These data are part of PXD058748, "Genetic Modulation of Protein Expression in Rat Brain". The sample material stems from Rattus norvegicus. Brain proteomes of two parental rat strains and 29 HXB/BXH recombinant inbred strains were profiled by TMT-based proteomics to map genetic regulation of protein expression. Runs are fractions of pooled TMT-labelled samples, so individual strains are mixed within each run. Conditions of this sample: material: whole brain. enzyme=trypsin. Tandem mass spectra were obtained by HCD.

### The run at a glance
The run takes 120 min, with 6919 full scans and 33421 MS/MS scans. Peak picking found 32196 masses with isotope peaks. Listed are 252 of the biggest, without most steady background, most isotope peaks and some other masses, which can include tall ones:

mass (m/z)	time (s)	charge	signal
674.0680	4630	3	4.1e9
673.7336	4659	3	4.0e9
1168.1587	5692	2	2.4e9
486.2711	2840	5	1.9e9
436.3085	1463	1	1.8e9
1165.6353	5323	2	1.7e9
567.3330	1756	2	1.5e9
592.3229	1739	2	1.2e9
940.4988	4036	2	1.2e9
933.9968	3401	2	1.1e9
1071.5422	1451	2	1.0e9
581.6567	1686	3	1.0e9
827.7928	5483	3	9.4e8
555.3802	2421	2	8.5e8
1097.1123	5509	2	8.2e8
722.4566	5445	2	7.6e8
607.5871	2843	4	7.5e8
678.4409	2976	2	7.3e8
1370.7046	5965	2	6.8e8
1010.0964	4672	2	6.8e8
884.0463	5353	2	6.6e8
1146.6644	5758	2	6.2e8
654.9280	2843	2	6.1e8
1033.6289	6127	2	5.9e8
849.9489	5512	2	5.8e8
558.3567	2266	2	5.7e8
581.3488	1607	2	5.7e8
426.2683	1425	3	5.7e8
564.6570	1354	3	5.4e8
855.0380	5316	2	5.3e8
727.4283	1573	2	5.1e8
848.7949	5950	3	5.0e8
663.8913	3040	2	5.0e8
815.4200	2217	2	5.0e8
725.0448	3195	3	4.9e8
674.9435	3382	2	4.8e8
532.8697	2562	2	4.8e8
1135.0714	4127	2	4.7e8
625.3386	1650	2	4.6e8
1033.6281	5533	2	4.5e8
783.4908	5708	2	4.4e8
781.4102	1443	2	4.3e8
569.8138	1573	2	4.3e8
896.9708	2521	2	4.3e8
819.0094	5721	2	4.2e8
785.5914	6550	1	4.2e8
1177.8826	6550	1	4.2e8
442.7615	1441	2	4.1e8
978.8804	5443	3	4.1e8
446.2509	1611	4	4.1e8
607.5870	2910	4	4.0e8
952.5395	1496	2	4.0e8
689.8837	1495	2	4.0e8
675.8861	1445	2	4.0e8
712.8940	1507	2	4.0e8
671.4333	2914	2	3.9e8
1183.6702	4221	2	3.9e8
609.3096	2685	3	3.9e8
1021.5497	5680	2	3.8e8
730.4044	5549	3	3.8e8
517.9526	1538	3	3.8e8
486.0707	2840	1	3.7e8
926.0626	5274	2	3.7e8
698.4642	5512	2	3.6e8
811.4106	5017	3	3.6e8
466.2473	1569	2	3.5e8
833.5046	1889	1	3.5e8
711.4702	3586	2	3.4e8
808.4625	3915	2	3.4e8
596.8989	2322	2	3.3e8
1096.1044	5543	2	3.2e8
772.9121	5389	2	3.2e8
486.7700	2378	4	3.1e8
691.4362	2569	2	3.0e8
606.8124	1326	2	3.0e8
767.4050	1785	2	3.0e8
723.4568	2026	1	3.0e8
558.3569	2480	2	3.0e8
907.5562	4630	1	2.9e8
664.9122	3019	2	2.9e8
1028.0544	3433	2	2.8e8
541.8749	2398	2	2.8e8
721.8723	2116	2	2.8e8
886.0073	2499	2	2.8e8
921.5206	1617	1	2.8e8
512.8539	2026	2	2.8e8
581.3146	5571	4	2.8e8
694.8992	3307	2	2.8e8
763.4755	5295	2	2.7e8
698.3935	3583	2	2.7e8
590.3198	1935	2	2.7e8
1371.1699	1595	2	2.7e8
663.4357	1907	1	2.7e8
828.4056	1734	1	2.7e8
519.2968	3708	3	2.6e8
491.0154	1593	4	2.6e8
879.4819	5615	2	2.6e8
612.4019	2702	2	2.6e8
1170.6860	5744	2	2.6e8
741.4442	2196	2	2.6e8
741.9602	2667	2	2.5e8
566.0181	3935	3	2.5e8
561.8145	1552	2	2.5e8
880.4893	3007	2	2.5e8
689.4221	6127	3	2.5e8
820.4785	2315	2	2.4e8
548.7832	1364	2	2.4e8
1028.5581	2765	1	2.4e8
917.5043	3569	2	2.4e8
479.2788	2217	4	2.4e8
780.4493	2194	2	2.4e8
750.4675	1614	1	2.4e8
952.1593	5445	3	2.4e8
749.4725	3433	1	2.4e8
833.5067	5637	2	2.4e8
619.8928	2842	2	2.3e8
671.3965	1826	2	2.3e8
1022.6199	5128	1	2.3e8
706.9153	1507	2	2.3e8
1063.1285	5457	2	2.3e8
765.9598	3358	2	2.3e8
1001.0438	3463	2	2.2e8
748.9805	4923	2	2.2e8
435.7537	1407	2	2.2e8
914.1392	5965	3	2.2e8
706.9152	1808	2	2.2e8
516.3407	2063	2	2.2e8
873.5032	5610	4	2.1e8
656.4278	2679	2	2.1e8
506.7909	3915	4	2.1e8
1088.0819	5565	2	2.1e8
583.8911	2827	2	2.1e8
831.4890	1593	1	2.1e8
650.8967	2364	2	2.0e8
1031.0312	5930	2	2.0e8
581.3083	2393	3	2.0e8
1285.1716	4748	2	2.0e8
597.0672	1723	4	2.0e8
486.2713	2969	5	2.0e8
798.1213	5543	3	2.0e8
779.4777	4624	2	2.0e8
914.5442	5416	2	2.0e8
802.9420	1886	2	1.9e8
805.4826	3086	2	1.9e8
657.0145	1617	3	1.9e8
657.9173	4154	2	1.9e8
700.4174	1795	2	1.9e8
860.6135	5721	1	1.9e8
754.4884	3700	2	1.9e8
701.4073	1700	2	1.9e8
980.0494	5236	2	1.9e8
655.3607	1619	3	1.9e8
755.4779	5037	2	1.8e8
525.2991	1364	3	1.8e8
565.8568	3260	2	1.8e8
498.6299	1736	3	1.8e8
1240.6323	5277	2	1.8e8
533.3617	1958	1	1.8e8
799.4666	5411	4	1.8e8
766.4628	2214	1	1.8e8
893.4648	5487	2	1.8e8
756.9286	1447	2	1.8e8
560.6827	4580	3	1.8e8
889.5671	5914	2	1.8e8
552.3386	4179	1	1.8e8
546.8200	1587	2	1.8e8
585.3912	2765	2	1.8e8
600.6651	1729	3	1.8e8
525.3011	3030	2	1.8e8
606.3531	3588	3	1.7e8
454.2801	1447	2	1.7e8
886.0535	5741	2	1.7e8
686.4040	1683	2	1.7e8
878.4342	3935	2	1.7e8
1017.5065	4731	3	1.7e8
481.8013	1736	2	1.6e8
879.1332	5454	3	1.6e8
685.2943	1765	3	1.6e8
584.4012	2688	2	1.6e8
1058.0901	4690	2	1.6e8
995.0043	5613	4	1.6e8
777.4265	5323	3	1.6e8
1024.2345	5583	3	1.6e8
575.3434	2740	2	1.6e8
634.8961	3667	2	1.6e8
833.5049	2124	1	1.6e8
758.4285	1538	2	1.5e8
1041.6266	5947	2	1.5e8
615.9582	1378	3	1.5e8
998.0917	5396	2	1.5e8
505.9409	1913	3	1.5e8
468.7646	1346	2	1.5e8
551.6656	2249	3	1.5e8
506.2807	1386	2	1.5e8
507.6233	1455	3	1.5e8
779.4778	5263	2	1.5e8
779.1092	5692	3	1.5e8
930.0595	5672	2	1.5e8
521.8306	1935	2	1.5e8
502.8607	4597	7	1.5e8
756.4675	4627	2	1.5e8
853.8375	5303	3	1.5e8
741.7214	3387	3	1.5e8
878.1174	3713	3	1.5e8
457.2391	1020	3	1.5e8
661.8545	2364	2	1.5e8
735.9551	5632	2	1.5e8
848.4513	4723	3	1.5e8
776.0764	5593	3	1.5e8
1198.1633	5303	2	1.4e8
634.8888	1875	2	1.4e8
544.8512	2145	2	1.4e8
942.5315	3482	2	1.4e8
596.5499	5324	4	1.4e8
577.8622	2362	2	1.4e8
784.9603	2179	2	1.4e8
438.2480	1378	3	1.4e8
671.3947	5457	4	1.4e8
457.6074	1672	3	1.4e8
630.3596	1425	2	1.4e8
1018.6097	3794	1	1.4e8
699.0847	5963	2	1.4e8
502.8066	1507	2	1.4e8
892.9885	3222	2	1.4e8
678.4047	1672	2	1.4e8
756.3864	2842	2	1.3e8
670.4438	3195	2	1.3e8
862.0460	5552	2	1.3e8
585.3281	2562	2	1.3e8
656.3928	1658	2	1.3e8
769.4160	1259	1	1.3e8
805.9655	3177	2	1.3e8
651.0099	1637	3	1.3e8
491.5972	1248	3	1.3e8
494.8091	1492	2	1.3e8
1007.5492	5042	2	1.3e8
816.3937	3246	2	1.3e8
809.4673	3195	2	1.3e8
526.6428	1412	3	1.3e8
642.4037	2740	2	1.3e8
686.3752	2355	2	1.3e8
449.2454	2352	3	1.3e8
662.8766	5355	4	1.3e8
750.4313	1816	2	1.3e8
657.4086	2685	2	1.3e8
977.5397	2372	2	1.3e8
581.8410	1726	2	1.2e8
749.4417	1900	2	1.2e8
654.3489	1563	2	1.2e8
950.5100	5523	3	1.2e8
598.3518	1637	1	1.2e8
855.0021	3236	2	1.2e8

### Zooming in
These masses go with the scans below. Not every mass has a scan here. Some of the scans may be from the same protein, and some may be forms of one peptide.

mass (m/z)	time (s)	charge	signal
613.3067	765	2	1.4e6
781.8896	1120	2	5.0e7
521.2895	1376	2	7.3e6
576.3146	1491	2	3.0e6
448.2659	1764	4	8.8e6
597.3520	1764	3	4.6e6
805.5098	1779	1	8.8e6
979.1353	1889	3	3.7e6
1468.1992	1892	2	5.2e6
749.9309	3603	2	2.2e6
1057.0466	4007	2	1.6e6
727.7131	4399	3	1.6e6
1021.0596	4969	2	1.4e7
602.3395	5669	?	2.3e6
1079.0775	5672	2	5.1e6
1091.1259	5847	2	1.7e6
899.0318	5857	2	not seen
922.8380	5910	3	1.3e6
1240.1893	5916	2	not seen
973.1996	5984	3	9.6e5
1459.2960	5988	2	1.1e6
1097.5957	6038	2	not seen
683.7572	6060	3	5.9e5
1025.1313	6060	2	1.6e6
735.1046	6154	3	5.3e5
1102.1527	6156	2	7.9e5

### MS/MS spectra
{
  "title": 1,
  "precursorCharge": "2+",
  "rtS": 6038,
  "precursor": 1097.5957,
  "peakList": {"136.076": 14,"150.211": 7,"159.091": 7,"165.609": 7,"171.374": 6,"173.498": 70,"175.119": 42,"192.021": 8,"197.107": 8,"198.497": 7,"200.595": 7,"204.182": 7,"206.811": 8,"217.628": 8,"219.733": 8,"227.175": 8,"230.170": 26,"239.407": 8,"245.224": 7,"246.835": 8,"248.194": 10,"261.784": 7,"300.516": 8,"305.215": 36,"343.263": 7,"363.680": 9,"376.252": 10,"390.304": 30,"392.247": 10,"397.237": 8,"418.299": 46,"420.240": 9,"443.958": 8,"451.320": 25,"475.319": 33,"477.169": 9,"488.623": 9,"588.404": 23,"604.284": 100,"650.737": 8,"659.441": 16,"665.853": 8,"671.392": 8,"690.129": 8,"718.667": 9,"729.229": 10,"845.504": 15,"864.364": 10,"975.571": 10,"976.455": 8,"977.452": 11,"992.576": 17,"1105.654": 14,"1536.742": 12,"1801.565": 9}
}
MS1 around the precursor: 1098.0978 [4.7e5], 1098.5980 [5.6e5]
Peak identities: 175.119: y1 +R; 604.284: y5; 976.455: y9; 418.299: b1 +[+304.2071]-L; 475.319: b2 +G; 588.404: b3 +L; 659.441: b4 +A; 845.504: b6 +GE; 992.576: b7 +F; 1105.654: b8 +L; 390.304: a1; 227.175: internal-LL; 159.091: W immonium; 305.215: intact tag
Proposed peptide: [+304.2071]-LGLAGEFLLLGSDGWADR (prob. 99%)

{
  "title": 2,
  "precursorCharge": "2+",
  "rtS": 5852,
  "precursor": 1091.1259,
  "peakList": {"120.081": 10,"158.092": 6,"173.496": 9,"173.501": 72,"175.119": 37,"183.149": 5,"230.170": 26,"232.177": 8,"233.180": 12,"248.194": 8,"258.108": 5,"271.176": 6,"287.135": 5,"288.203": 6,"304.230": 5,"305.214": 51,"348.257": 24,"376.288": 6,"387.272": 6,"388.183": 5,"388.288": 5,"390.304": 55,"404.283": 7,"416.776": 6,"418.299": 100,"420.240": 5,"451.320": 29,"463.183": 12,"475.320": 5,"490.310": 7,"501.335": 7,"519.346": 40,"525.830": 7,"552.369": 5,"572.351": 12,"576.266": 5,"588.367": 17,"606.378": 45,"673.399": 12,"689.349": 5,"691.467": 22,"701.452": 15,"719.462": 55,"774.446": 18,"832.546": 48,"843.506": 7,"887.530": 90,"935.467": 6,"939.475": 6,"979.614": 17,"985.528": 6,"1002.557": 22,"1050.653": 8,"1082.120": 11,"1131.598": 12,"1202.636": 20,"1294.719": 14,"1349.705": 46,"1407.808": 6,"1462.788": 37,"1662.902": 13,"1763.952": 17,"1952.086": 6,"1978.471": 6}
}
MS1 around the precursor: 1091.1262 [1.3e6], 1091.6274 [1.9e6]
Peak identities: 175.119: y1 +R; 288.203: y2 +L; 387.272: y3 +V; 572.351: y5 +GQ; 673.399: y6 +T; 774.446: y7 +T; 887.530: y8 +I; 1002.557: y9 +D; 1131.598: y10 +E; 1202.636: y11 +A; 1349.705: y12 +F; 1462.788: y13 +I; 1662.902: y15 +SI; 1763.952: y16 +T; 418.299: b1 +[+304.2071]-L; 519.346: b2 +T; 606.378: b3 +S; 719.462: b4 +I; 832.546: b5 +I; 979.614: b6 +F; 1050.653: b7 +A; 1294.719: b9 +ED; 1407.808: b10 +I; 158.092: y1-NH3; 271.176: y2-NH3; 985.528: y9-NH3; 501.335: b2-H2O; 588.367: b3-H2O; 701.452: b4-H2O; 390.304: a1; 691.467: a4; 1082.120: prec-H2O^2+; 287.135: internal-TGQ; 388.183: internal-TTGQ; 463.183: internal-FAED; 120.081: F immonium; 305.214: intact tag
Proposed peptide: [+304.2071]-LTSIIFAEDITTGQVLR (prob. 99%)

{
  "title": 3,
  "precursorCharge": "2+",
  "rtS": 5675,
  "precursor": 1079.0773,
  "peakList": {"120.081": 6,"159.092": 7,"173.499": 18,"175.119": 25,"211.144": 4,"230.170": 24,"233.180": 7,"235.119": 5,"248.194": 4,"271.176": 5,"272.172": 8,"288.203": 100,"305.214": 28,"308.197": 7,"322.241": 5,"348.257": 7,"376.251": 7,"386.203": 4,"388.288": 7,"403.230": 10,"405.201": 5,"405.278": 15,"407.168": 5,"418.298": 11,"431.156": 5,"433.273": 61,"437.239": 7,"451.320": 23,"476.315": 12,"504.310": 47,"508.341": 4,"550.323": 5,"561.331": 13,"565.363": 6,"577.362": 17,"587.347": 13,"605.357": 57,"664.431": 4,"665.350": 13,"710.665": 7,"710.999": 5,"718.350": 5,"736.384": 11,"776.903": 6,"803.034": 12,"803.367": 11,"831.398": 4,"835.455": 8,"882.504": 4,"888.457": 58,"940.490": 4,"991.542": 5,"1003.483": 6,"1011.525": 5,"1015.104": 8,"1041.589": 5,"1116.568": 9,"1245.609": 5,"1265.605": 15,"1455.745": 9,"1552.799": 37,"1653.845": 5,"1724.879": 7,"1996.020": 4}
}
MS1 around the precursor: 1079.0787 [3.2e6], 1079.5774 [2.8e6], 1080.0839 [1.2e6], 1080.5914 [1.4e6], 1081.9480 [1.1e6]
Peak identities: 175.119: y1 +R; 288.203: y2 +I; 403.230: y3 +D; 718.350: y5 +WE; 888.457: y7 +AV; 1003.483: y8 +D; 1116.568: y9 +L; 1245.609: y10 +E; 1455.745: y12 +PI; 1552.799: y13 +P; 776.903: y13^2+; 1653.845: y14 +T; 1724.879: y15 +A; 433.273: b1 +[+304.2071]-Q; 504.310: b2 +A; 605.357: b3 +T; 1041.589: b7; 271.176: y2-NH3; 386.203: y3-NH3; 587.347: b3-H2O; 405.278: a1; 476.315: a2; 577.362: a3; 211.144: internal-PI; 308.197: internal-PPI; 431.156: internal-WED; 437.239: internal-PPIE; 550.323: internal-PPIEL; 665.350: internal-PPIELD; 159.092: W immonium; 305.214: intact tag
Proposed peptide: [+304.2071]-QATPPIELDAVWEDIR (prob. 99%)

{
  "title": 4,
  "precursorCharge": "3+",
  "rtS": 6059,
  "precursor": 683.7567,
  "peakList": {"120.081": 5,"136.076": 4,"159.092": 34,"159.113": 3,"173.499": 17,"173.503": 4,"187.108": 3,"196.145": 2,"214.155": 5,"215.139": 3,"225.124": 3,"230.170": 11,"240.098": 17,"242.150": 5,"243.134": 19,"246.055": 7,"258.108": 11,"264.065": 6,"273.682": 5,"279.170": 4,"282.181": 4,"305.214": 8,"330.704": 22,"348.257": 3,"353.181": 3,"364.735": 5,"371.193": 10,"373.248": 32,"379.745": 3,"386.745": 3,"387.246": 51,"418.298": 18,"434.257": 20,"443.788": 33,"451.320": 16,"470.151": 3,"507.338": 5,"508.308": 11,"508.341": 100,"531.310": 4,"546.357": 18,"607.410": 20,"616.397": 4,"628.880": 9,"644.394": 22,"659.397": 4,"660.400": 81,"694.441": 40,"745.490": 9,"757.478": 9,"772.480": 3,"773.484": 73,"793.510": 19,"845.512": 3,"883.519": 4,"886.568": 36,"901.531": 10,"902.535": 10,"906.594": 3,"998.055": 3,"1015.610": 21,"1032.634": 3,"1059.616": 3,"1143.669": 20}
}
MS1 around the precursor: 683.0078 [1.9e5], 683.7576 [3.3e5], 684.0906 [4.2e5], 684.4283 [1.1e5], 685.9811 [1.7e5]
Peak identities: 451.320: y1 +K[+304.2071]; 508.341: y2 +G; 607.410: y3 +V; 694.441: y4 +S; 793.510: y5 +V; 906.594: y6 +I; 418.298: b1 +[+304.2071]-L; 546.357: b2 +Q; 660.400: b3 +N; 773.484: b4 +I; 886.568: b5 +L; 1015.610: b6 +E; 1143.669: b7 +Q; 745.490: a4; 159.113: internal-VS-CO; 187.108: internal-VS; 214.155: internal-QI-CO; 215.139: internal-LE-CO; 225.124: internal-LE-H2O; 240.098: internal-EQ-H2O; 242.150: internal-QI; 243.134: internal-LE; 258.108: internal-EQ; 353.181: internal-LEQ-H2O; 371.193: internal-LEQ; 305.214: intact tag
Proposed peptide: [+304.2071]-LQNILEQIVSVGK[+304.2071] (prob. 99%)

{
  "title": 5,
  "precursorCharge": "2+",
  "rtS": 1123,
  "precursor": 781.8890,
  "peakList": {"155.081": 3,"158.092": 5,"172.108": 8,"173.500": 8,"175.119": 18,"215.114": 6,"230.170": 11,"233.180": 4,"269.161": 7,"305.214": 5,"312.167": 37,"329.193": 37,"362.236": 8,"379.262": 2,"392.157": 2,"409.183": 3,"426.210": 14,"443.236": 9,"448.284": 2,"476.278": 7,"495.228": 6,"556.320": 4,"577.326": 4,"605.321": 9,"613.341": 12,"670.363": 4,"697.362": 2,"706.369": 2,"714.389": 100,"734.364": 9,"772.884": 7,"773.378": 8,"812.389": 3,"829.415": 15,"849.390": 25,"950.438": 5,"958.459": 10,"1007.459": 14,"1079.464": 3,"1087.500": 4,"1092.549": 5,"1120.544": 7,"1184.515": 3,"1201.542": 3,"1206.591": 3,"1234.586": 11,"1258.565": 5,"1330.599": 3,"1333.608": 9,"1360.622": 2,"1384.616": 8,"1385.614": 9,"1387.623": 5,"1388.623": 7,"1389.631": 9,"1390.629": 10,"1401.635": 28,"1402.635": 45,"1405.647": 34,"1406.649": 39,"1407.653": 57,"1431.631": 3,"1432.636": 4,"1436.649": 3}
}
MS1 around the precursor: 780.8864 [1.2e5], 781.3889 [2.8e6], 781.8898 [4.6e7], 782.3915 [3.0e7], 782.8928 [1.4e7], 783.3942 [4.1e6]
Peak identities: 175.119: y1 +R; 329.193: y3 +PG; 443.236: y4 +N; 556.320: y5 +L; 613.341: y6 +G; 714.389: y7 +T; 829.415: y8 +D; 958.459: y9 +E; 1087.500: y10 +E; 1201.542: y11 +N; 362.236: b1 +[+304.2071]-G; 476.278: b2 +N; 605.321: b3 +E; 734.364: b4 +E; 849.390: b5 +D; 950.438: b6 +T; 1007.459: b7 +G; 1120.544: b8 +L; 1234.586: b9 +N; 158.092: y1-NH3; 215.114: y2-NH3; 312.167: y3-NH3; 426.210: y4-NH3; 697.362: y7-NH3; 812.389: y8-NH3; 1184.515: y11-NH3; 448.284: a2; 577.326: a3; 706.369: a4; 1092.549: a8; 1206.591: a9; 772.884: prec-H2O^2+; 773.378: prec-NH3^2+; 155.081: internal-PG; 305.214: intact tag
Proposed peptide: [+304.2071]-GNEEDTGLNPGR (prob. 99%)

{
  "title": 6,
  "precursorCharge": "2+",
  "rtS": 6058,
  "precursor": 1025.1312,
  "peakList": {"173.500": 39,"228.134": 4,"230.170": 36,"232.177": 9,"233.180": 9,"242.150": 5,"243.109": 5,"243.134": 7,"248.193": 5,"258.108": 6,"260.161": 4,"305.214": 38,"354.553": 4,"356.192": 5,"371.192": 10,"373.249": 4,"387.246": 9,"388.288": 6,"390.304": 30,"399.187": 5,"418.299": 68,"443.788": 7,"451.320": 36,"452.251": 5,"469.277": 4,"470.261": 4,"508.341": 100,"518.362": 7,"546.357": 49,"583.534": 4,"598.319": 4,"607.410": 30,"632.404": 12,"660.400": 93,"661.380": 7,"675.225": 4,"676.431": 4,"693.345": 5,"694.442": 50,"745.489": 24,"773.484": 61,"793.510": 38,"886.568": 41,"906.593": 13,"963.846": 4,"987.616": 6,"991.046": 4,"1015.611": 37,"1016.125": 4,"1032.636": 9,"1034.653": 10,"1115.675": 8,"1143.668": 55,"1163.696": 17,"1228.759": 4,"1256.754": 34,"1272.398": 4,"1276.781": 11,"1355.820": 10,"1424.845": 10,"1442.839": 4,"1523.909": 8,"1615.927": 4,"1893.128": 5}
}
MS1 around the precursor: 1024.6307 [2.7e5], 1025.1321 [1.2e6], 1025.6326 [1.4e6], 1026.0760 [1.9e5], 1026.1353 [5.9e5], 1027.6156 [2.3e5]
Same neutral mass as scan 4, in a different charge state and at about the same time. Shared peaks include scan 4's b6, b7, y1, y2, y3, y4, y5 and y6.
Peak identities: 451.320: y1 +K[+304.2071]; 508.341: y2 +G; 607.410: y3 +V; 694.442: y4 +S; 793.510: y5 +V; 906.593: y6 +I; 1034.653: y7 +Q; 1163.696: y8 +E; 1276.781: y9 +L; 418.299: b1 +[+304.2071]-L; 546.357: b2 +Q; 660.400: b3 +N; 773.484: b4 +I; 886.568: b5 +L; 1015.611: b6 +E; 1143.668: b7 +Q; 1256.754: b8 +I; 1355.820: b9 +V; 676.431: y4-H2O; 1424.845: b10-H2O; 1523.909: b11-H2O; 390.304: a1; 518.362: a2; 632.404: a3; 745.489: a4; 987.616: a6; 1115.675: a7; 1228.759: a8; 1016.125: prec-H2O^2+; 228.134: internal-NI; 242.150: internal-QI; 243.109: internal-QN; 243.134: internal-LE; 258.108: internal-EQ; 356.192: internal-QNI; 371.192: internal-LEQ; 469.277: internal-QNIL; 470.261: internal-NILE; 305.214: intact tag
Proposed peptide: [+304.2071]-LQNILEQIVSVGK[+304.2071] (prob. 99%)

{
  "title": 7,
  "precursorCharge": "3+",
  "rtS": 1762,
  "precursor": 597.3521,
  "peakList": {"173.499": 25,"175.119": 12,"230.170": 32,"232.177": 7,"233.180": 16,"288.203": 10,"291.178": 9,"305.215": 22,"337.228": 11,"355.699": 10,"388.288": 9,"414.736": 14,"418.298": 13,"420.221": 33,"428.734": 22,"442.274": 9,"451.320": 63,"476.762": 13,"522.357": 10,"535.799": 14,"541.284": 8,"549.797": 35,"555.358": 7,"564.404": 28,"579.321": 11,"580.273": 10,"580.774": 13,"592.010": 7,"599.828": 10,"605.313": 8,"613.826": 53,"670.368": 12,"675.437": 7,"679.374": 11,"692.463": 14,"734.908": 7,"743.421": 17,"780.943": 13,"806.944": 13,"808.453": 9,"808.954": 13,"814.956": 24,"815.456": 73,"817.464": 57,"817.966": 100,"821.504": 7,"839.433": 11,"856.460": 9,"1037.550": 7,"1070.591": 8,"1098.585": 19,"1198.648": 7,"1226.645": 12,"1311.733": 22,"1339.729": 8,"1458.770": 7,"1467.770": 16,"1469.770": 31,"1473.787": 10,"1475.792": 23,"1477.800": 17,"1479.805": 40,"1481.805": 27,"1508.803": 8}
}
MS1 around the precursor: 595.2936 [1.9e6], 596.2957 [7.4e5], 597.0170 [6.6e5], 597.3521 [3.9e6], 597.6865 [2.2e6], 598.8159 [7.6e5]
Peak identities: 451.320: y1 +K[+304.2071]; 564.404: y2 +L; 692.463: y3 +Q; 821.504: y4 +E; 442.274: b1 +[+304.2071]-H; 856.460: b4 +REE; 428.734: b4^2+; 1098.585: b6 +LE; 549.797: b6^2+; 1226.645: b7 +Q; 613.826: b7^2+; 1339.729: b8 +L; 670.368: b8^2+; 675.437: y3-NH3; 291.178: b2-NH3^2+; 355.699: b3-NH3^2+; 839.433: b4-NH3; 420.221: b4-NH3^2+; 476.762: b5-NH3^2+; 541.284: b6-NH3^2+; 605.313: b7-NH3^2+; 1070.591: a6; 1198.648: a7; 1311.733: a8; 305.215: intact tag
Proposed peptide: [+304.2071]-HREELEQLK[+304.2071] (prob. 99%)

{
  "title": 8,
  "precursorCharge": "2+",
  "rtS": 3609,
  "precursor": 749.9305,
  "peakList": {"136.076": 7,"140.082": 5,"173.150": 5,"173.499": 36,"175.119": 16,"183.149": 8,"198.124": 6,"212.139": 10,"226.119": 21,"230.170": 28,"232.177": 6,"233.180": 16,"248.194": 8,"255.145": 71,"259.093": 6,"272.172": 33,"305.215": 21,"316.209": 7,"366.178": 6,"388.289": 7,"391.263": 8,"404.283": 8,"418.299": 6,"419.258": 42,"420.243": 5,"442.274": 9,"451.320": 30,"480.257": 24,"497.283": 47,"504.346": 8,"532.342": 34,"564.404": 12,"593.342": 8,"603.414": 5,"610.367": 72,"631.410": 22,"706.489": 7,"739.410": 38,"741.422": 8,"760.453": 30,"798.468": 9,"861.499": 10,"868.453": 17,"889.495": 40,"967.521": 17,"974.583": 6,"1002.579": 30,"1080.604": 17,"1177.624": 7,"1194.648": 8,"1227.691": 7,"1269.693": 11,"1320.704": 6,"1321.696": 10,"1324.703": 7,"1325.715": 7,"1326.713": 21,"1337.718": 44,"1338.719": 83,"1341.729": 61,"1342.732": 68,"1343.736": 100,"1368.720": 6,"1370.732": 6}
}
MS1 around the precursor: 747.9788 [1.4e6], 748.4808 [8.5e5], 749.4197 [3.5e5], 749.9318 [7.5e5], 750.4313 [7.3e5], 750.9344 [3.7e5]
Peak identities: 175.119: y1 +R; 272.172: y2 +P; 497.283: y4 +PQ; 610.367: y5 +L; 739.410: y6 +E; 868.453: y7 +E; 967.521: y8 +V; 1080.604: y9 +L; 419.258: b1 +[+304.2071]-N; 532.342: b2 +L; 631.410: b3 +V; 760.453: b4 +E; 889.495: b5 +E; 1002.579: b6 +L; 1227.691: b8 +PQ; 255.145: y2-NH3; 480.257: y4-NH3; 593.342: y5-NH3; 391.263: a1; 504.346: a2; 603.414: a3; 861.499: a5; 974.583: a6; 741.422: prec-NH3^2+; 198.124: internal-PQ-CO; 226.119: internal-PQ; 259.093: internal-EE; 305.215: intact tag
Proposed peptide: [+304.2071]-NLVEELPQPR (prob. 99%)

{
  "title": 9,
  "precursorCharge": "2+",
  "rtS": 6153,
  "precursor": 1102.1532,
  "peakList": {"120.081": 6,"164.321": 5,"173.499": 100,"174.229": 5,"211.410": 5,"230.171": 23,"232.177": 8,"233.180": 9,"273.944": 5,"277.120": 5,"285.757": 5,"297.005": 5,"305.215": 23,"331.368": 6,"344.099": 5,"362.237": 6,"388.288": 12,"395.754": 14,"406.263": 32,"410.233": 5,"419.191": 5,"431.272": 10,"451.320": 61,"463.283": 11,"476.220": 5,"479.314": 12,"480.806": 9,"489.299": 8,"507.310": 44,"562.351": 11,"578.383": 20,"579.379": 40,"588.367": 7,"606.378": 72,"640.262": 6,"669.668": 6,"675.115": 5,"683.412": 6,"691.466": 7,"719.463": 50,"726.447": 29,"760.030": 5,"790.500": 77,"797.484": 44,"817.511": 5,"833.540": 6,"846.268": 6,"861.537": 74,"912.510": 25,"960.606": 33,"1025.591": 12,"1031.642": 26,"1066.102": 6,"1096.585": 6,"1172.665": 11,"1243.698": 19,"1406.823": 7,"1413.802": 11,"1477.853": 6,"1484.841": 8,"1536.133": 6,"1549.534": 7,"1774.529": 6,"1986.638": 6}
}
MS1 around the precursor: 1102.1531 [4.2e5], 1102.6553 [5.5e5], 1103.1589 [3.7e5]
Peak identities: 451.320: y1 +K[+304.2071]; 579.379: y2 +Q; 726.447: y3 +F; 797.484: y4 +A; 912.510: y5 +D; 1025.591: y6 +L; 1172.665: y7 +F; 1243.698: y8 +A; 1413.802: y10 +AV; 1484.841: y11 +A; 406.263: b1 +[+304.2071]-T; 507.310: b2 +T; 606.378: b3 +V; 719.463: b4 +L; 790.500: b5 +A; 861.537: b6 +A; 960.606: b7 +V; 1031.642: b8 +A; 1406.823: b11 +FLD; 1477.853: b12 +A; 562.351: y2-NH3; 489.299: b2-H2O; 588.367: b3-H2O; 479.314: a2; 578.383: a3; 691.466: a4; 833.540: a6; 120.081: F immonium; 305.215: intact tag
Proposed peptide: [+304.2071]-TTVLAAVAFLDAFQK[+304.2071] (prob. 99%)

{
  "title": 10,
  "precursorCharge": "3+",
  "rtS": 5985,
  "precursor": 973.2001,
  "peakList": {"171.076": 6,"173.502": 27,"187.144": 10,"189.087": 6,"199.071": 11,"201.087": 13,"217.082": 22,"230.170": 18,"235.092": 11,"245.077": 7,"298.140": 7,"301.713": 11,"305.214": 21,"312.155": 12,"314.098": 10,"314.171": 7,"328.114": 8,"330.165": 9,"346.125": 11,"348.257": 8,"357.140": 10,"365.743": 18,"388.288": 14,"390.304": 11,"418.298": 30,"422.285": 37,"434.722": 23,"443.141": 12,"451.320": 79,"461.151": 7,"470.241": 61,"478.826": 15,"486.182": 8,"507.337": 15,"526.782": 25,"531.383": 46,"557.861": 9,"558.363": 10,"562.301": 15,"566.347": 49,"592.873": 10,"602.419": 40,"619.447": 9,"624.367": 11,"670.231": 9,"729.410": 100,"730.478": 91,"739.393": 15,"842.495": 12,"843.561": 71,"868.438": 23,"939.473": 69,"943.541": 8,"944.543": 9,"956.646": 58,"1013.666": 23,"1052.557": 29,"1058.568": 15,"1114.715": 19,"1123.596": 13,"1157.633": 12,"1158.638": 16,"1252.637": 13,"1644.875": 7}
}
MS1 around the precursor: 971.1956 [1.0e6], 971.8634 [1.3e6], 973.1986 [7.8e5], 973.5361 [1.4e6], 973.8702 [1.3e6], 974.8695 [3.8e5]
Peak identities: 451.320: y1 +K[+304.2071]; 566.347: y2 +D; 729.410: y3 +Y; 842.495: y4 +I; 943.541: y5 +T; 1058.568: y6 +D; 1157.633: y7 +V; 418.298: b1 +[+304.2071]-L; 531.383: b2 +L; 602.419: b3 +A; 730.478: b4 +Q; 843.561: b5 +L; 956.646: b6 +L; 1013.666: b7 +G; 1114.715: b8 +T; 1644.875: b13-NH3; 390.304: a1; 171.076: internal-TS-H2O; 189.087: internal-TS; 199.071: internal-SE-H2O; 217.082: internal-SE; 245.077: internal-ED; 312.155: internal-DTI-H2O; 314.171: internal-VVD; 328.114: internal-SEE-H2O; 330.165: internal-DTI; 346.125: internal-SEE; 461.151: internal-SEED; 305.214: intact tag; 944.543: y5 M+1; 1158.638: y7 M+1
Proposed peptide: [+304.2071]-LLAQLLGTSEEDSVVDTIYDK[+304.2071] (prob. 99%)

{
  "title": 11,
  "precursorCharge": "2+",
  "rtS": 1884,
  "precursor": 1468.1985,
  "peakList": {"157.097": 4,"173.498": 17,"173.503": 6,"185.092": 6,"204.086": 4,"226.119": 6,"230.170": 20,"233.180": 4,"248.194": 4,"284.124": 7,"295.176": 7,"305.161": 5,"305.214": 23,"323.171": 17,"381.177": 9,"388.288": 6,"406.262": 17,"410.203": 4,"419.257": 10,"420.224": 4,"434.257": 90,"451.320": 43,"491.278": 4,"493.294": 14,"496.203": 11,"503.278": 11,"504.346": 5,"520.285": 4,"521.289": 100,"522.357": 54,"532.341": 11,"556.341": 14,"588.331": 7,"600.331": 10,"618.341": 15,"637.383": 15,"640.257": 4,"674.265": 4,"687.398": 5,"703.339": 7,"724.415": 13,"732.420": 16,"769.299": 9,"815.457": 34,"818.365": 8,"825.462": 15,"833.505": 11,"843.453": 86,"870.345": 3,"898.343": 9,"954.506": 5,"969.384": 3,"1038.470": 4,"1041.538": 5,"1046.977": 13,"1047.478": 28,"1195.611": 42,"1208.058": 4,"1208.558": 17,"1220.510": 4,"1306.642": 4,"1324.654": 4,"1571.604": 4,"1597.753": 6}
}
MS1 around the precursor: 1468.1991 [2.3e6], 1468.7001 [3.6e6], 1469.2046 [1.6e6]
Peak identities: 451.320: y1 +K[+304.2071]; 522.357: y2 +A; 637.383: y3 +D; 724.415: y4 +S; 825.462: y5 +T; 954.506: y6 +E; 1041.538: y7 +S; 1195.611: y9 +PG; 1324.654: y10 +E; 1597.753: y13 +GSE; 1046.977: y18^2+; 1208.058: y21^2+ +PPQ; 434.257: b1 +[+304.2071]-E; 521.289: b2 +S; 618.341: b3 +P; 843.453: b5 +PQ; 504.346: y2-H2O; 1306.642: y10-H2O; 1038.470: y18-NH3^2+; 503.278: b2-H2O; 600.331: b3-H2O; 406.262: a1; 493.294: a2; 815.457: a5; 157.097: internal-SP-CO; 185.092: internal-SP; 226.119: internal-PQ; 284.124: internal-PAD; 323.171: internal-PPQ; 381.177: internal-PPAD; 410.203: internal-SPPQ; 420.224: internal-PPQP; 496.203: internal-PPADD; 305.214: intact tag; 1047.478: y18^2+ M+1
Proposed peptide: [+304.2071]-ESPPQPPADDGSEEPGSETSDAK[+304.2071] (prob. 99%)

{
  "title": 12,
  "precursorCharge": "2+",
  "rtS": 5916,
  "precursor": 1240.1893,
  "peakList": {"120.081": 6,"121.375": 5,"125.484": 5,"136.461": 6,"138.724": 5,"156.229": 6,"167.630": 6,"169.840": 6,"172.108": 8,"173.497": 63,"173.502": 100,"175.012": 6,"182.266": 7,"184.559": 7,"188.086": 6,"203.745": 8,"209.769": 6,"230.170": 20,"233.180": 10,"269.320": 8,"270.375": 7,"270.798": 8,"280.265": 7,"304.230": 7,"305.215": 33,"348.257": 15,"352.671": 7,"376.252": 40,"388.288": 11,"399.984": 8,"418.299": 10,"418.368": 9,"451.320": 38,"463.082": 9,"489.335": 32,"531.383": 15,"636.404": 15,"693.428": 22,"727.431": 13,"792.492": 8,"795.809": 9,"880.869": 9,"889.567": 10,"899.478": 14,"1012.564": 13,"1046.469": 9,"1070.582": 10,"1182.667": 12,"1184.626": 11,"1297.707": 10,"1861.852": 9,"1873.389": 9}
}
Peak identities: 451.320: y1 +K[+304.2071]; 727.431: y3 +FE; 899.478: y5 +GD; 1012.564: y6 +L; 1182.667: y8 +GI; 376.252: b1 +[+304.2071]-A; 489.335: b2 +L; 636.404: b3 +F; 693.428: b4 +G; 792.492: b5 +V; 1070.582: b7 +YD; 1184.626: b8 +N; 1297.707: b9 +I; 348.257: a1; 120.081: F immonium; 305.215: intact tag
Proposed peptide: [+304.2071]-ALFGVYDNIGILGDFEK[+304.2071] (prob. 99%)

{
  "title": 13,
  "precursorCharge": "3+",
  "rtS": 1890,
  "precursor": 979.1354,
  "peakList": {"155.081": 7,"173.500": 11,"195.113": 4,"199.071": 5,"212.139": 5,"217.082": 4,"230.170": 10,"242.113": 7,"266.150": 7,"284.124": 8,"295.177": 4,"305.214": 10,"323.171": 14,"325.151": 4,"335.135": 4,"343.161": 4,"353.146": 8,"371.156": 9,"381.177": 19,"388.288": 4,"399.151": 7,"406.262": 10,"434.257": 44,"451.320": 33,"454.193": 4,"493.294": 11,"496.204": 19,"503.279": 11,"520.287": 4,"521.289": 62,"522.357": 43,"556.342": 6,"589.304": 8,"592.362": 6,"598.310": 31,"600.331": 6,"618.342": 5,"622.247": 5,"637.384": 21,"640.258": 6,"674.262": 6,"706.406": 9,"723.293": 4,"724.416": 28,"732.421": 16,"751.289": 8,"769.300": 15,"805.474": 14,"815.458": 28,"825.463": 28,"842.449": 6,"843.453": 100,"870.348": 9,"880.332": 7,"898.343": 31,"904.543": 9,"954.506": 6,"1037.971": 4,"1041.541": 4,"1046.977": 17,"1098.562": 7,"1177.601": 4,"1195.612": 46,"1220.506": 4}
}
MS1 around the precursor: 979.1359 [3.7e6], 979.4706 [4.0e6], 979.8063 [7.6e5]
Same neutral mass as scan 11, at another charge and at about the same time. The peaks in common include scan 11's y2, y3, y4, y5, y6, y7, y9 and y18^2+.
Peak identities: 451.320: y1 +K[+304.2071]; 522.357: y2 +A; 637.384: y3 +D; 724.416: y4 +S; 825.463: y5 +T; 954.506: y6 +E; 1041.541: y7 +S; 1098.562: y8 +G; 1195.612: y9 +P; 598.310: y9^2+; 1046.977: y18^2+; 434.257: b1 +[+304.2071]-E; 521.289: b2 +S; 618.342: b3 +P; 843.453: b5 +PQ; 706.406: y4-H2O; 1177.601: y9-H2O; 589.304: y9-H2O^2+; 1037.971: y18-H2O^2+; 503.279: b2-H2O; 600.331: b3-H2O; 406.262: a1; 493.294: a2; 815.458: a5; 155.081: internal-PG; 195.113: internal-PP; 199.071: internal-SE-H2O; 217.082: internal-SE; 242.113: internal-PGS; 266.150: internal-PPA; 284.124: internal-PAD; 323.171: internal-PPQ; 371.156: internal-EPGS; 381.177: internal-PPAD; 399.151: internal-PADD; 496.204: internal-PPADD; 305.214: intact tag
Proposed peptide: [+304.2071]-ESPPQPPADDGSEEPGSETSDAK[+304.2071] (prob. 99%)

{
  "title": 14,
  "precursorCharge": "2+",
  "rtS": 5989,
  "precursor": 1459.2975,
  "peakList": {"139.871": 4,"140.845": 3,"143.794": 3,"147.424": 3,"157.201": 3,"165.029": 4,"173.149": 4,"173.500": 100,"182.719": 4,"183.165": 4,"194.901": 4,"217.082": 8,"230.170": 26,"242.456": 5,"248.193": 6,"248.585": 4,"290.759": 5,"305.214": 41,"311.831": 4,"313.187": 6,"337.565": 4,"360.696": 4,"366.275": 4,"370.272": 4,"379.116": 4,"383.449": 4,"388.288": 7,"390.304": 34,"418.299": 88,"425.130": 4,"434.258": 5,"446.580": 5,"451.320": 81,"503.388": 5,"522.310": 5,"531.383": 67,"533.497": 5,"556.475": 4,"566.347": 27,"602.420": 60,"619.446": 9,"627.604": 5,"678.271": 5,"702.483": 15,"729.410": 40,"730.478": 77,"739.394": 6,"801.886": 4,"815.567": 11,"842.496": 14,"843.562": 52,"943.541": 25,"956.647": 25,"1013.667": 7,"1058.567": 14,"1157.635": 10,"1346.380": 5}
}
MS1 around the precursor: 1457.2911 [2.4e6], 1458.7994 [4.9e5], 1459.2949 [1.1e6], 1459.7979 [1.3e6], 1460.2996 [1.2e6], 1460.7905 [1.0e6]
The same neutral mass as scan 10, at another charge and at about the same time. Shared peaks include scan 10's b7, y1, y2, y3, y4, y5, y6 and y7.
Peak identities: 451.320: y1 +K[+304.2071]; 566.347: y2 +D; 729.410: y3 +Y; 842.496: y4 +I; 943.541: y5 +T; 1058.567: y6 +D; 1157.635: y7 +V; 418.299: b1 +[+304.2071]-L; 531.383: b2 +L; 602.420: b3 +A; 730.478: b4 +Q; 843.562: b5 +L; 956.647: b6 +L; 1013.667: b7 +G; 390.304: a1; 503.388: a2; 702.483: a4; 815.567: a5; 217.082: internal-SE; 313.187: internal-LAQ; 305.214: intact tag
Proposed peptide: [+304.2071]-LLAQLLGTSEEDSVVDTIYDK[+304.2071] (prob. 99%)

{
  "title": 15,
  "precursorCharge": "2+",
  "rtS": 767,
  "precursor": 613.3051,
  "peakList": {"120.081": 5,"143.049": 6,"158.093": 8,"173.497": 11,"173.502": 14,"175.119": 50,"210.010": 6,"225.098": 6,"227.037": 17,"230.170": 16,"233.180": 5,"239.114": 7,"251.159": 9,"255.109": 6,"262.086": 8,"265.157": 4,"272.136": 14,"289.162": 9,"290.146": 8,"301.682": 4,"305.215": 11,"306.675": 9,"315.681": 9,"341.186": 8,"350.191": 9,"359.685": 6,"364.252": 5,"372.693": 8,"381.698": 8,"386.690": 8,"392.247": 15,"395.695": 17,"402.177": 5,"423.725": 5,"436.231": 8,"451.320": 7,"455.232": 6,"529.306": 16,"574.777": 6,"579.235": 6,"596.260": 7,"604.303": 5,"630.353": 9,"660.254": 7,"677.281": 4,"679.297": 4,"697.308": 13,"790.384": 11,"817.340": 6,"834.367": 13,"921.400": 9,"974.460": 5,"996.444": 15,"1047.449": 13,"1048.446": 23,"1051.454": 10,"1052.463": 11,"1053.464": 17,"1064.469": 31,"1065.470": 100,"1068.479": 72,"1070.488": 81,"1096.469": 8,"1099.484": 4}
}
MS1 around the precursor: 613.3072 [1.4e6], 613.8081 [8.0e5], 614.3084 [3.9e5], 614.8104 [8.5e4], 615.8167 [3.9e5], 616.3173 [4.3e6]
Peak identities: 175.119: y1 +R; 289.162: y2 +N; 436.231: y3 +F; 596.260: y4 +C[+57.0215]; 697.308: y5 +T; 834.367: y6 +H; 392.247: b1 +[+304.2071]-S; 529.306: b2 +H; 630.353: b3 +T; 790.384: b4 +C[+57.0215]; 395.695: b4^2+; 158.093: y1-NH3; 272.136: y2-NH3; 579.235: y4-NH3; 679.297: y5-H2O; 817.340: y6-NH3; 386.690: b4-H2O^2+; 364.252: a1; 604.303: prec-H2O^2+; 120.081: F immonium; 305.215: intact tag
Proposed peptide: [+304.2071]-SHTC[+57.0215]FNR (prob. 99%)

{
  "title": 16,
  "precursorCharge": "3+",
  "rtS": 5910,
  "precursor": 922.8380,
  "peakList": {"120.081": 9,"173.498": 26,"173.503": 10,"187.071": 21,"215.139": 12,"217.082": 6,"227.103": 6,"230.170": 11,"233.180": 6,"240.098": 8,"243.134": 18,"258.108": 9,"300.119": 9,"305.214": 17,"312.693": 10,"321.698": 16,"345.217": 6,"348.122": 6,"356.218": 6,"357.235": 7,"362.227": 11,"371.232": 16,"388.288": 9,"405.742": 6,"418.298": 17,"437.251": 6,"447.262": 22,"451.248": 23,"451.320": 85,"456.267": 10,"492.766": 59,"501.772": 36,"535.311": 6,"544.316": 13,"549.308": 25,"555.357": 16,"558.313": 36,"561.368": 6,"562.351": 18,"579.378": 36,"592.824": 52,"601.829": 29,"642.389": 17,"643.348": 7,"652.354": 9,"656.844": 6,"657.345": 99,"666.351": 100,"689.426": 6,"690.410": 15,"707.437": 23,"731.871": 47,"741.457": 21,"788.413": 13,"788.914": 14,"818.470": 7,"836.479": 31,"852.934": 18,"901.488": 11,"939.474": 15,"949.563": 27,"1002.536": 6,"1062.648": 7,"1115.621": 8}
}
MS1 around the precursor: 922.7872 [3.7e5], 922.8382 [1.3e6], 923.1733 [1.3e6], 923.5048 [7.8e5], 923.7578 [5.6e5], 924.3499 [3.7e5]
Peak identities: 451.320: y1 +K[+304.2071]; 579.378: y2 +Q; 707.437: y3 +Q; 836.479: y4 +E; 949.563: y5 +L; 1062.648: y6 +I; 418.298: b1 +[+304.2071]-L; 555.357: b2 +H; 642.389: b3 +S; 321.698: b3^2+; 741.457: b4 +V; 371.232: b4^2+; 901.488: b5 +C[+57.0215]; 451.248: b5^2+; 1002.536: b6 +T; 501.772: b6^2+; 1115.621: b7 +L; 558.313: b7^2+; 601.829: b8^2+ +S; 666.351: b9^2+ +E; 731.871: b10^2+ +M; 788.413: b11^2+ +L; 852.934: b12^2+ +E; 561.368: y2-H2O; 562.351: y2-NH3; 689.426: y3-H2O; 690.410: y3-NH3; 818.470: y4-H2O; 312.693: b3-H2O^2+; 362.227: b4-H2O^2+; 492.766: b6-H2O^2+; 549.308: b7-H2O^2+; 592.824: b8-H2O^2+; 657.345: b9-H2O^2+; 215.139: internal-TL; 217.082: internal-SE; 240.098: internal-EQ-H2O; 243.134: internal-LE; 258.108: internal-EQ; 348.122: internal-SEM; 356.218: internal-LEI; 305.214: intact tag; 788.914: b11^2+ M+1
Proposed peptide: [+304.2071]-LHSVC[+57.0215]TLSEMLEILEQQK[+304.2071] (prob. 99%)

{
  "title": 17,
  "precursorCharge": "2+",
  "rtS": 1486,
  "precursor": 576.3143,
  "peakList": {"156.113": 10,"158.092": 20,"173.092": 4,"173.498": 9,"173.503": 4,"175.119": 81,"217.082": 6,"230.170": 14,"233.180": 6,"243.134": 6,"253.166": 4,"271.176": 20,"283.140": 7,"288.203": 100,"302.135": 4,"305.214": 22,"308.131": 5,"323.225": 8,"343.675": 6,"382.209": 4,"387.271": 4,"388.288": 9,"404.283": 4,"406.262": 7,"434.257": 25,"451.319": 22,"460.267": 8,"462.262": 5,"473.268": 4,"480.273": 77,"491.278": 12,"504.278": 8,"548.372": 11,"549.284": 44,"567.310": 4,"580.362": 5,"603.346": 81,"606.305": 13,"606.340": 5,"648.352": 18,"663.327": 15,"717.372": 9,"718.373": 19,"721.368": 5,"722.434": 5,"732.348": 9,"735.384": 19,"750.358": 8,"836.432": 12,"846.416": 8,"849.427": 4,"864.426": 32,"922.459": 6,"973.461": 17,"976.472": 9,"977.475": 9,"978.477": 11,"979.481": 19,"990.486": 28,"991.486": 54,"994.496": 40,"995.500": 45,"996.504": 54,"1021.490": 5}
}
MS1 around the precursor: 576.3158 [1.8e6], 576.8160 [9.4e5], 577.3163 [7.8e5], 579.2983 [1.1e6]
Peak identities: 175.119: y1 +R; 288.203: y2 +L; 504.278: y4 +SE; 603.346: y5 +V; 718.373: y6 +D; 434.257: b1 +[+304.2071]-E; 549.284: b2 +D; 648.352: b3 +V; 735.384: b4 +S; 864.426: b5 +E; 158.092: y1-NH3; 271.176: y2-NH3; 717.372: b4-H2O; 846.416: b5-H2O; 406.262: a1; 836.432: a5; 567.310: prec-H2O^2+; 217.082: internal-SE; 243.134: internal-EL; 302.135: internal-DVS; 305.214: intact tag
Proposed peptide: [+304.2071]-EDVSELR (prob. 99%)

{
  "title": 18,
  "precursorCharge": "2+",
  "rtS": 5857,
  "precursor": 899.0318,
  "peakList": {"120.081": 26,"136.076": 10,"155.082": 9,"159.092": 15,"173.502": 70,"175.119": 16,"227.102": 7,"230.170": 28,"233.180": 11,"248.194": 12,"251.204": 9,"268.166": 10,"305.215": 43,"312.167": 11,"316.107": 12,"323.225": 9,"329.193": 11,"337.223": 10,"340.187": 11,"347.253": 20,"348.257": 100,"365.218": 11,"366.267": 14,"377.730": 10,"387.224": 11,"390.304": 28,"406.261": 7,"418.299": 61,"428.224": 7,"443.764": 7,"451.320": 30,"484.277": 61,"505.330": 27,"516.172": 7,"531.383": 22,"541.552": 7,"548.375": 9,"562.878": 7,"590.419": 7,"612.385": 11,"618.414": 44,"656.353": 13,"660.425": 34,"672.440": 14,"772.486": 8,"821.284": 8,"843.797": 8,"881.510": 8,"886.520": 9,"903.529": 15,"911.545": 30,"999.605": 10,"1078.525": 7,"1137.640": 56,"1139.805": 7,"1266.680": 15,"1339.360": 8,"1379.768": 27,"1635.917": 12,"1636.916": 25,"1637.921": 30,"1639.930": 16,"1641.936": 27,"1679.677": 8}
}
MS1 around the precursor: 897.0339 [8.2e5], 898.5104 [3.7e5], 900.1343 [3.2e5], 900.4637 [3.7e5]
Peak identities: 175.119: y1 +R; 329.193: y3 +GP; 612.385: y6 +LAV; 911.545: y8 +LW; 1137.640: y10 +PE; 1266.680: y11 +E; 1379.768: y12 +L; 418.299: b1 +[+304.2071]-I; 531.383: b2 +L; 660.425: b3 +E; 886.520: b5 +PE; 999.605: b6 +L; 312.167: y3-NH3; 390.304: a1; 340.187: internal-LEP; 159.092: W immonium; 305.215: intact tag
Proposed peptide: [+304.2071]-ILEPELWLAVGPR (prob. 99%)

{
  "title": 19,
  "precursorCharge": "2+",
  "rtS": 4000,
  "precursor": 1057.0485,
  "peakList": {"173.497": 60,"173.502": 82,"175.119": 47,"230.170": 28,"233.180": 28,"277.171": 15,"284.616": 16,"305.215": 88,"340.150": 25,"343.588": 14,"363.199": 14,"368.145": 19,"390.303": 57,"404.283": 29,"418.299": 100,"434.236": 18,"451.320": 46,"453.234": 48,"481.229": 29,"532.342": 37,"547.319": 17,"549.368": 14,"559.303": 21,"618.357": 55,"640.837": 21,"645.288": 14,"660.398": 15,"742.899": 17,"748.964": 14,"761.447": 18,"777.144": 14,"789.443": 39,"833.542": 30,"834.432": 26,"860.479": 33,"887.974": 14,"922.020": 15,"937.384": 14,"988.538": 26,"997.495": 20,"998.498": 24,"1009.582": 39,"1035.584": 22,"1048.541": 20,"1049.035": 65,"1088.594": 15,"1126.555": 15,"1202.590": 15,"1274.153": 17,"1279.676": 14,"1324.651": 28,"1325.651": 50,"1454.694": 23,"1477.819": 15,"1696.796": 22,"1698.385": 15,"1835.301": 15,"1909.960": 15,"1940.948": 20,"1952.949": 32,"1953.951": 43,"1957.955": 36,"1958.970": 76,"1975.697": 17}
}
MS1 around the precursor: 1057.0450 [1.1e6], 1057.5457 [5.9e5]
Peak identities: 175.119: y1 +R; 363.199: y3 +ST; 434.236: y4 +A; 547.319: y5 +L; 618.357: y6 +A; 834.432: y8 +SE; 997.495: y9 +Y; 1324.651: y12 +AQQ; 418.299: b1 +[+304.2071]-L; 532.342: b2 +N; 660.398: b3 +Q; 789.443: b4 +E; 860.479: b5 +A; 988.538: b6 +Q; 390.303: a1; 761.447: a4; 1048.541: prec-NH3^2+; 305.215: intact tag; 998.498: y9 M+1
Proposed peptide: [+304.2071]-LNQEAQQYSEALASTR (prob. 99%)

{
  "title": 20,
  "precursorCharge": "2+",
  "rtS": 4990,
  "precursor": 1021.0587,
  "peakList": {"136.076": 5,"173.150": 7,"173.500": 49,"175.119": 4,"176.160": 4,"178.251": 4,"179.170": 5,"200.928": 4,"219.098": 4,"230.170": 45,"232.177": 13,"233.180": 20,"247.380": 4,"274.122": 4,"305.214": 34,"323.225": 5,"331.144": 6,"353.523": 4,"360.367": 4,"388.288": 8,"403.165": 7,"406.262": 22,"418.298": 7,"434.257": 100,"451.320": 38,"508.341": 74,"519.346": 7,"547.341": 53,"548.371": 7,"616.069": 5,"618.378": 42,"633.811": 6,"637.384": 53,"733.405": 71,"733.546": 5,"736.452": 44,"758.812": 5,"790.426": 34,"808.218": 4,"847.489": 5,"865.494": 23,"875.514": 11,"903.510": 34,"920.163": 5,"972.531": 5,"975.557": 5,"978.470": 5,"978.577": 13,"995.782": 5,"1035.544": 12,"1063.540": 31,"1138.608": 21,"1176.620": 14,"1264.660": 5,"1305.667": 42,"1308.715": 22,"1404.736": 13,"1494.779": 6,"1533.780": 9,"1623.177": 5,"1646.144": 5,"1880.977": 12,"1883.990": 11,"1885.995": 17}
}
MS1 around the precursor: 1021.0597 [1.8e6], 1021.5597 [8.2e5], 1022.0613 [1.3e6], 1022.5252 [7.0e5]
Peak identities: 451.320: y1 +K[+304.2071]; 508.341: y2 +G; 637.384: y3 +E; 736.452: y4 +V; 865.494: y5 +E; 978.577: y6 +L; 1138.608: y7 +C[+57.0215]; 1308.715: y9 +GL; 1494.779: y11 +AD; 434.257: b1 +[+304.2071]-E; 547.341: b2 +I; 618.378: b3 +A; 733.405: b4 +D; 790.426: b5 +G; 903.510: b6 +L; 1063.540: b7 +C[+57.0215]; 1176.620: b8 +L; 1305.667: b9 +E; 1404.736: b10 +V; 1533.780: b11 +E; 847.489: y5-H2O; 406.262: a1; 519.346: a2; 875.514: a6; 1035.544: a7; 274.122: internal-LC[+57.0215]; 331.144: internal-GLC[+57.0215]; 403.165: internal-C[+57.0215]LE; 305.214: intact tag
Proposed peptide: [+304.2071]-EIADGLC[+57.0215]LEVEGK[+304.2071] (prob. 99%)

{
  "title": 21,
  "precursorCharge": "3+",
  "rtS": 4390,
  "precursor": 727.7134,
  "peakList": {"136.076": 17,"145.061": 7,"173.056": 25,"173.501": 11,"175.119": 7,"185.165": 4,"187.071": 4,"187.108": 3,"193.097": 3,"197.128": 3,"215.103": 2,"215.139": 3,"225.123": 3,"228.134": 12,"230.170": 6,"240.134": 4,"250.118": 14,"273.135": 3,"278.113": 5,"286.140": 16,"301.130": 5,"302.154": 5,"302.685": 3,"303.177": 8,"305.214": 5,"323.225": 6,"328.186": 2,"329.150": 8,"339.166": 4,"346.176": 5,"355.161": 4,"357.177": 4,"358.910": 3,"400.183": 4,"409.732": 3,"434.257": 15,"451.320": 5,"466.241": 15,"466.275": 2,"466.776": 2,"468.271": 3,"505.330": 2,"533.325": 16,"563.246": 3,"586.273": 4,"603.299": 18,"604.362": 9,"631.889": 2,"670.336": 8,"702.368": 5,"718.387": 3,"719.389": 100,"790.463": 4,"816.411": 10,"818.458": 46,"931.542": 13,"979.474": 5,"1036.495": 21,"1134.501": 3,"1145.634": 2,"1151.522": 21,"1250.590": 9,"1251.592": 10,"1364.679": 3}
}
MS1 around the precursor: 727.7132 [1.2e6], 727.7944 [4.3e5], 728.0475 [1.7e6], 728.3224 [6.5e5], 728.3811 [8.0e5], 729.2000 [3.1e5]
Peak identities: 175.119: y1 +R; 303.177: y3 +GA; 466.241: y4 +Y; 603.299: y5 +H; 302.154: y5^2+; 702.368: y6 +V; 816.411: y7 +N; 979.474: y8 +Y; 1036.495: y9 +G; 1151.522: y10 +D; 1250.590: y11 +V; 434.257: b1 +[+304.2071]-E; 533.325: b2 +V; 604.362: b3 +A; 719.389: b4 +D; 818.458: b5 +V; 931.542: b6 +L; 1145.634: b8 +VD; 586.273: y5-NH3; 1134.501: y10-NH3; 505.330: a2; 790.463: a5; 145.061: internal-DG-CO; 173.056: internal-DG; 187.071: internal-AD; 187.108: internal-DV-CO; 215.103: internal-DV; 250.118: internal-YN-CO; 273.135: internal-HY-CO; 278.113: internal-YN; 286.140: internal-VAD; 301.130: internal-HY; 328.186: internal-DVL; 136.076: Y immonium; 305.214: intact tag; 1251.592: y11 M+1
Proposed peptide: [+304.2071]-EVADVLVDGYNVHYGAR (prob. 99%)

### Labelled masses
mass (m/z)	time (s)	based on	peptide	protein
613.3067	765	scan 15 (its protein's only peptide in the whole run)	[+304.2071]-SHTC[+57.0215]FNR	Itch (rests on one peptide)
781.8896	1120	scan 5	[+304.2071]-GNEEDTGLNPGR	Ptprz1
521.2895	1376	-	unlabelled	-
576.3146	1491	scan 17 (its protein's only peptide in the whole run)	[+304.2071]-EDVSELR	Med28 (rests on one peptide)
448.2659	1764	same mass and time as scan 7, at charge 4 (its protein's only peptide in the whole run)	[+304.2071]-HREELEQLK[+304.2071]	Otud6b (rests on one peptide)
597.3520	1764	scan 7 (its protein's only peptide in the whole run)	[+304.2071]-HREELEQLK[+304.2071]	Otud6b (rests on one peptide)
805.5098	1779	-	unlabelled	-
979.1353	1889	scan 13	[+304.2071]-ESPPQPPADDGSEEPGSETSDAK[+304.2071]	Mapt (or a close relative)
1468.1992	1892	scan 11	[+304.2071]-ESPPQPPADDGSEEPGSETSDAK[+304.2071]	Mapt (or a close relative)
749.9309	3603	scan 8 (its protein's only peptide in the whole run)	[+304.2071]-NLVEELPQPR	Mrpl13 (rests on one peptide)
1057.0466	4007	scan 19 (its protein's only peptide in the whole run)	[+304.2071]-LNQEAQQYSEALASTR	Glipr2 (rests on one peptide)
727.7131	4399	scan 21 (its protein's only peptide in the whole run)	[+304.2071]-EVADVLVDGYNVHYGAR	RCG39494, isoform CRA_b (A6I6V5) (rests on one peptide)
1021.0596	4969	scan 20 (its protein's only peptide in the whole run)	[+304.2071]-EIADGLC[+57.0215]LEVEGK[+304.2071]	Tpt1 (rests on one peptide)
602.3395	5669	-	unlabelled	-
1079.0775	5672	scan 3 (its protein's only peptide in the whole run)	[+304.2071]-QATPPIELDAVWEDIR	Prpf40a (rests on one peptide)
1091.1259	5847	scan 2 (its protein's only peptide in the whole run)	[+304.2071]-LTSIIFAEDITTGQVLR	Nup210 (rests on one peptide)
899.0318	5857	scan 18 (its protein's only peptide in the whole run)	[+304.2071]-ILEPELWLAVGPR	Fcsk (rests on one peptide)
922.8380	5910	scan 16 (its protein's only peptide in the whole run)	[+304.2071]-LHSVC[+57.0215]TLSEMLEILEQQK[+304.2071]	Umps (rests on one peptide)
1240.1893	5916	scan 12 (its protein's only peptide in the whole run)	[+304.2071]-ALFGVYDNIGILGDFEK[+304.2071]	Mrpl51 (rests on one peptide)
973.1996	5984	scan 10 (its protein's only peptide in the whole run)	[+304.2071]-LLAQLLGTSEEDSVVDTIYDK[+304.2071]	Myg1 (rests on one peptide)
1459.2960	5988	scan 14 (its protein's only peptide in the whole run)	[+304.2071]-LLAQLLGTSEEDSVVDTIYDK[+304.2071]	Myg1 (rests on one peptide)
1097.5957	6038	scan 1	[+304.2071]-LGLAGEFLLLGSDGWADR	Grm5
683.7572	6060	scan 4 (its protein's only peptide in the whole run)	[+304.2071]-LQNILEQIVSVGK[+304.2071]	Gria4 (rests on one peptide)
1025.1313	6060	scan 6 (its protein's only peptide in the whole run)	[+304.2071]-LQNILEQIVSVGK[+304.2071]	Gria4 (rests on one peptide)
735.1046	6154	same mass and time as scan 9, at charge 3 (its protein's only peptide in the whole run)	[+304.2071]-TTVLAAVAFLDAFQK[+304.2071]	Mtss2 (rests on one peptide)
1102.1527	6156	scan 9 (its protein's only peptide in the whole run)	[+304.2071]-TTVLAAVAFLDAFQK[+304.2071]	Mtss2 (rests on one peptide)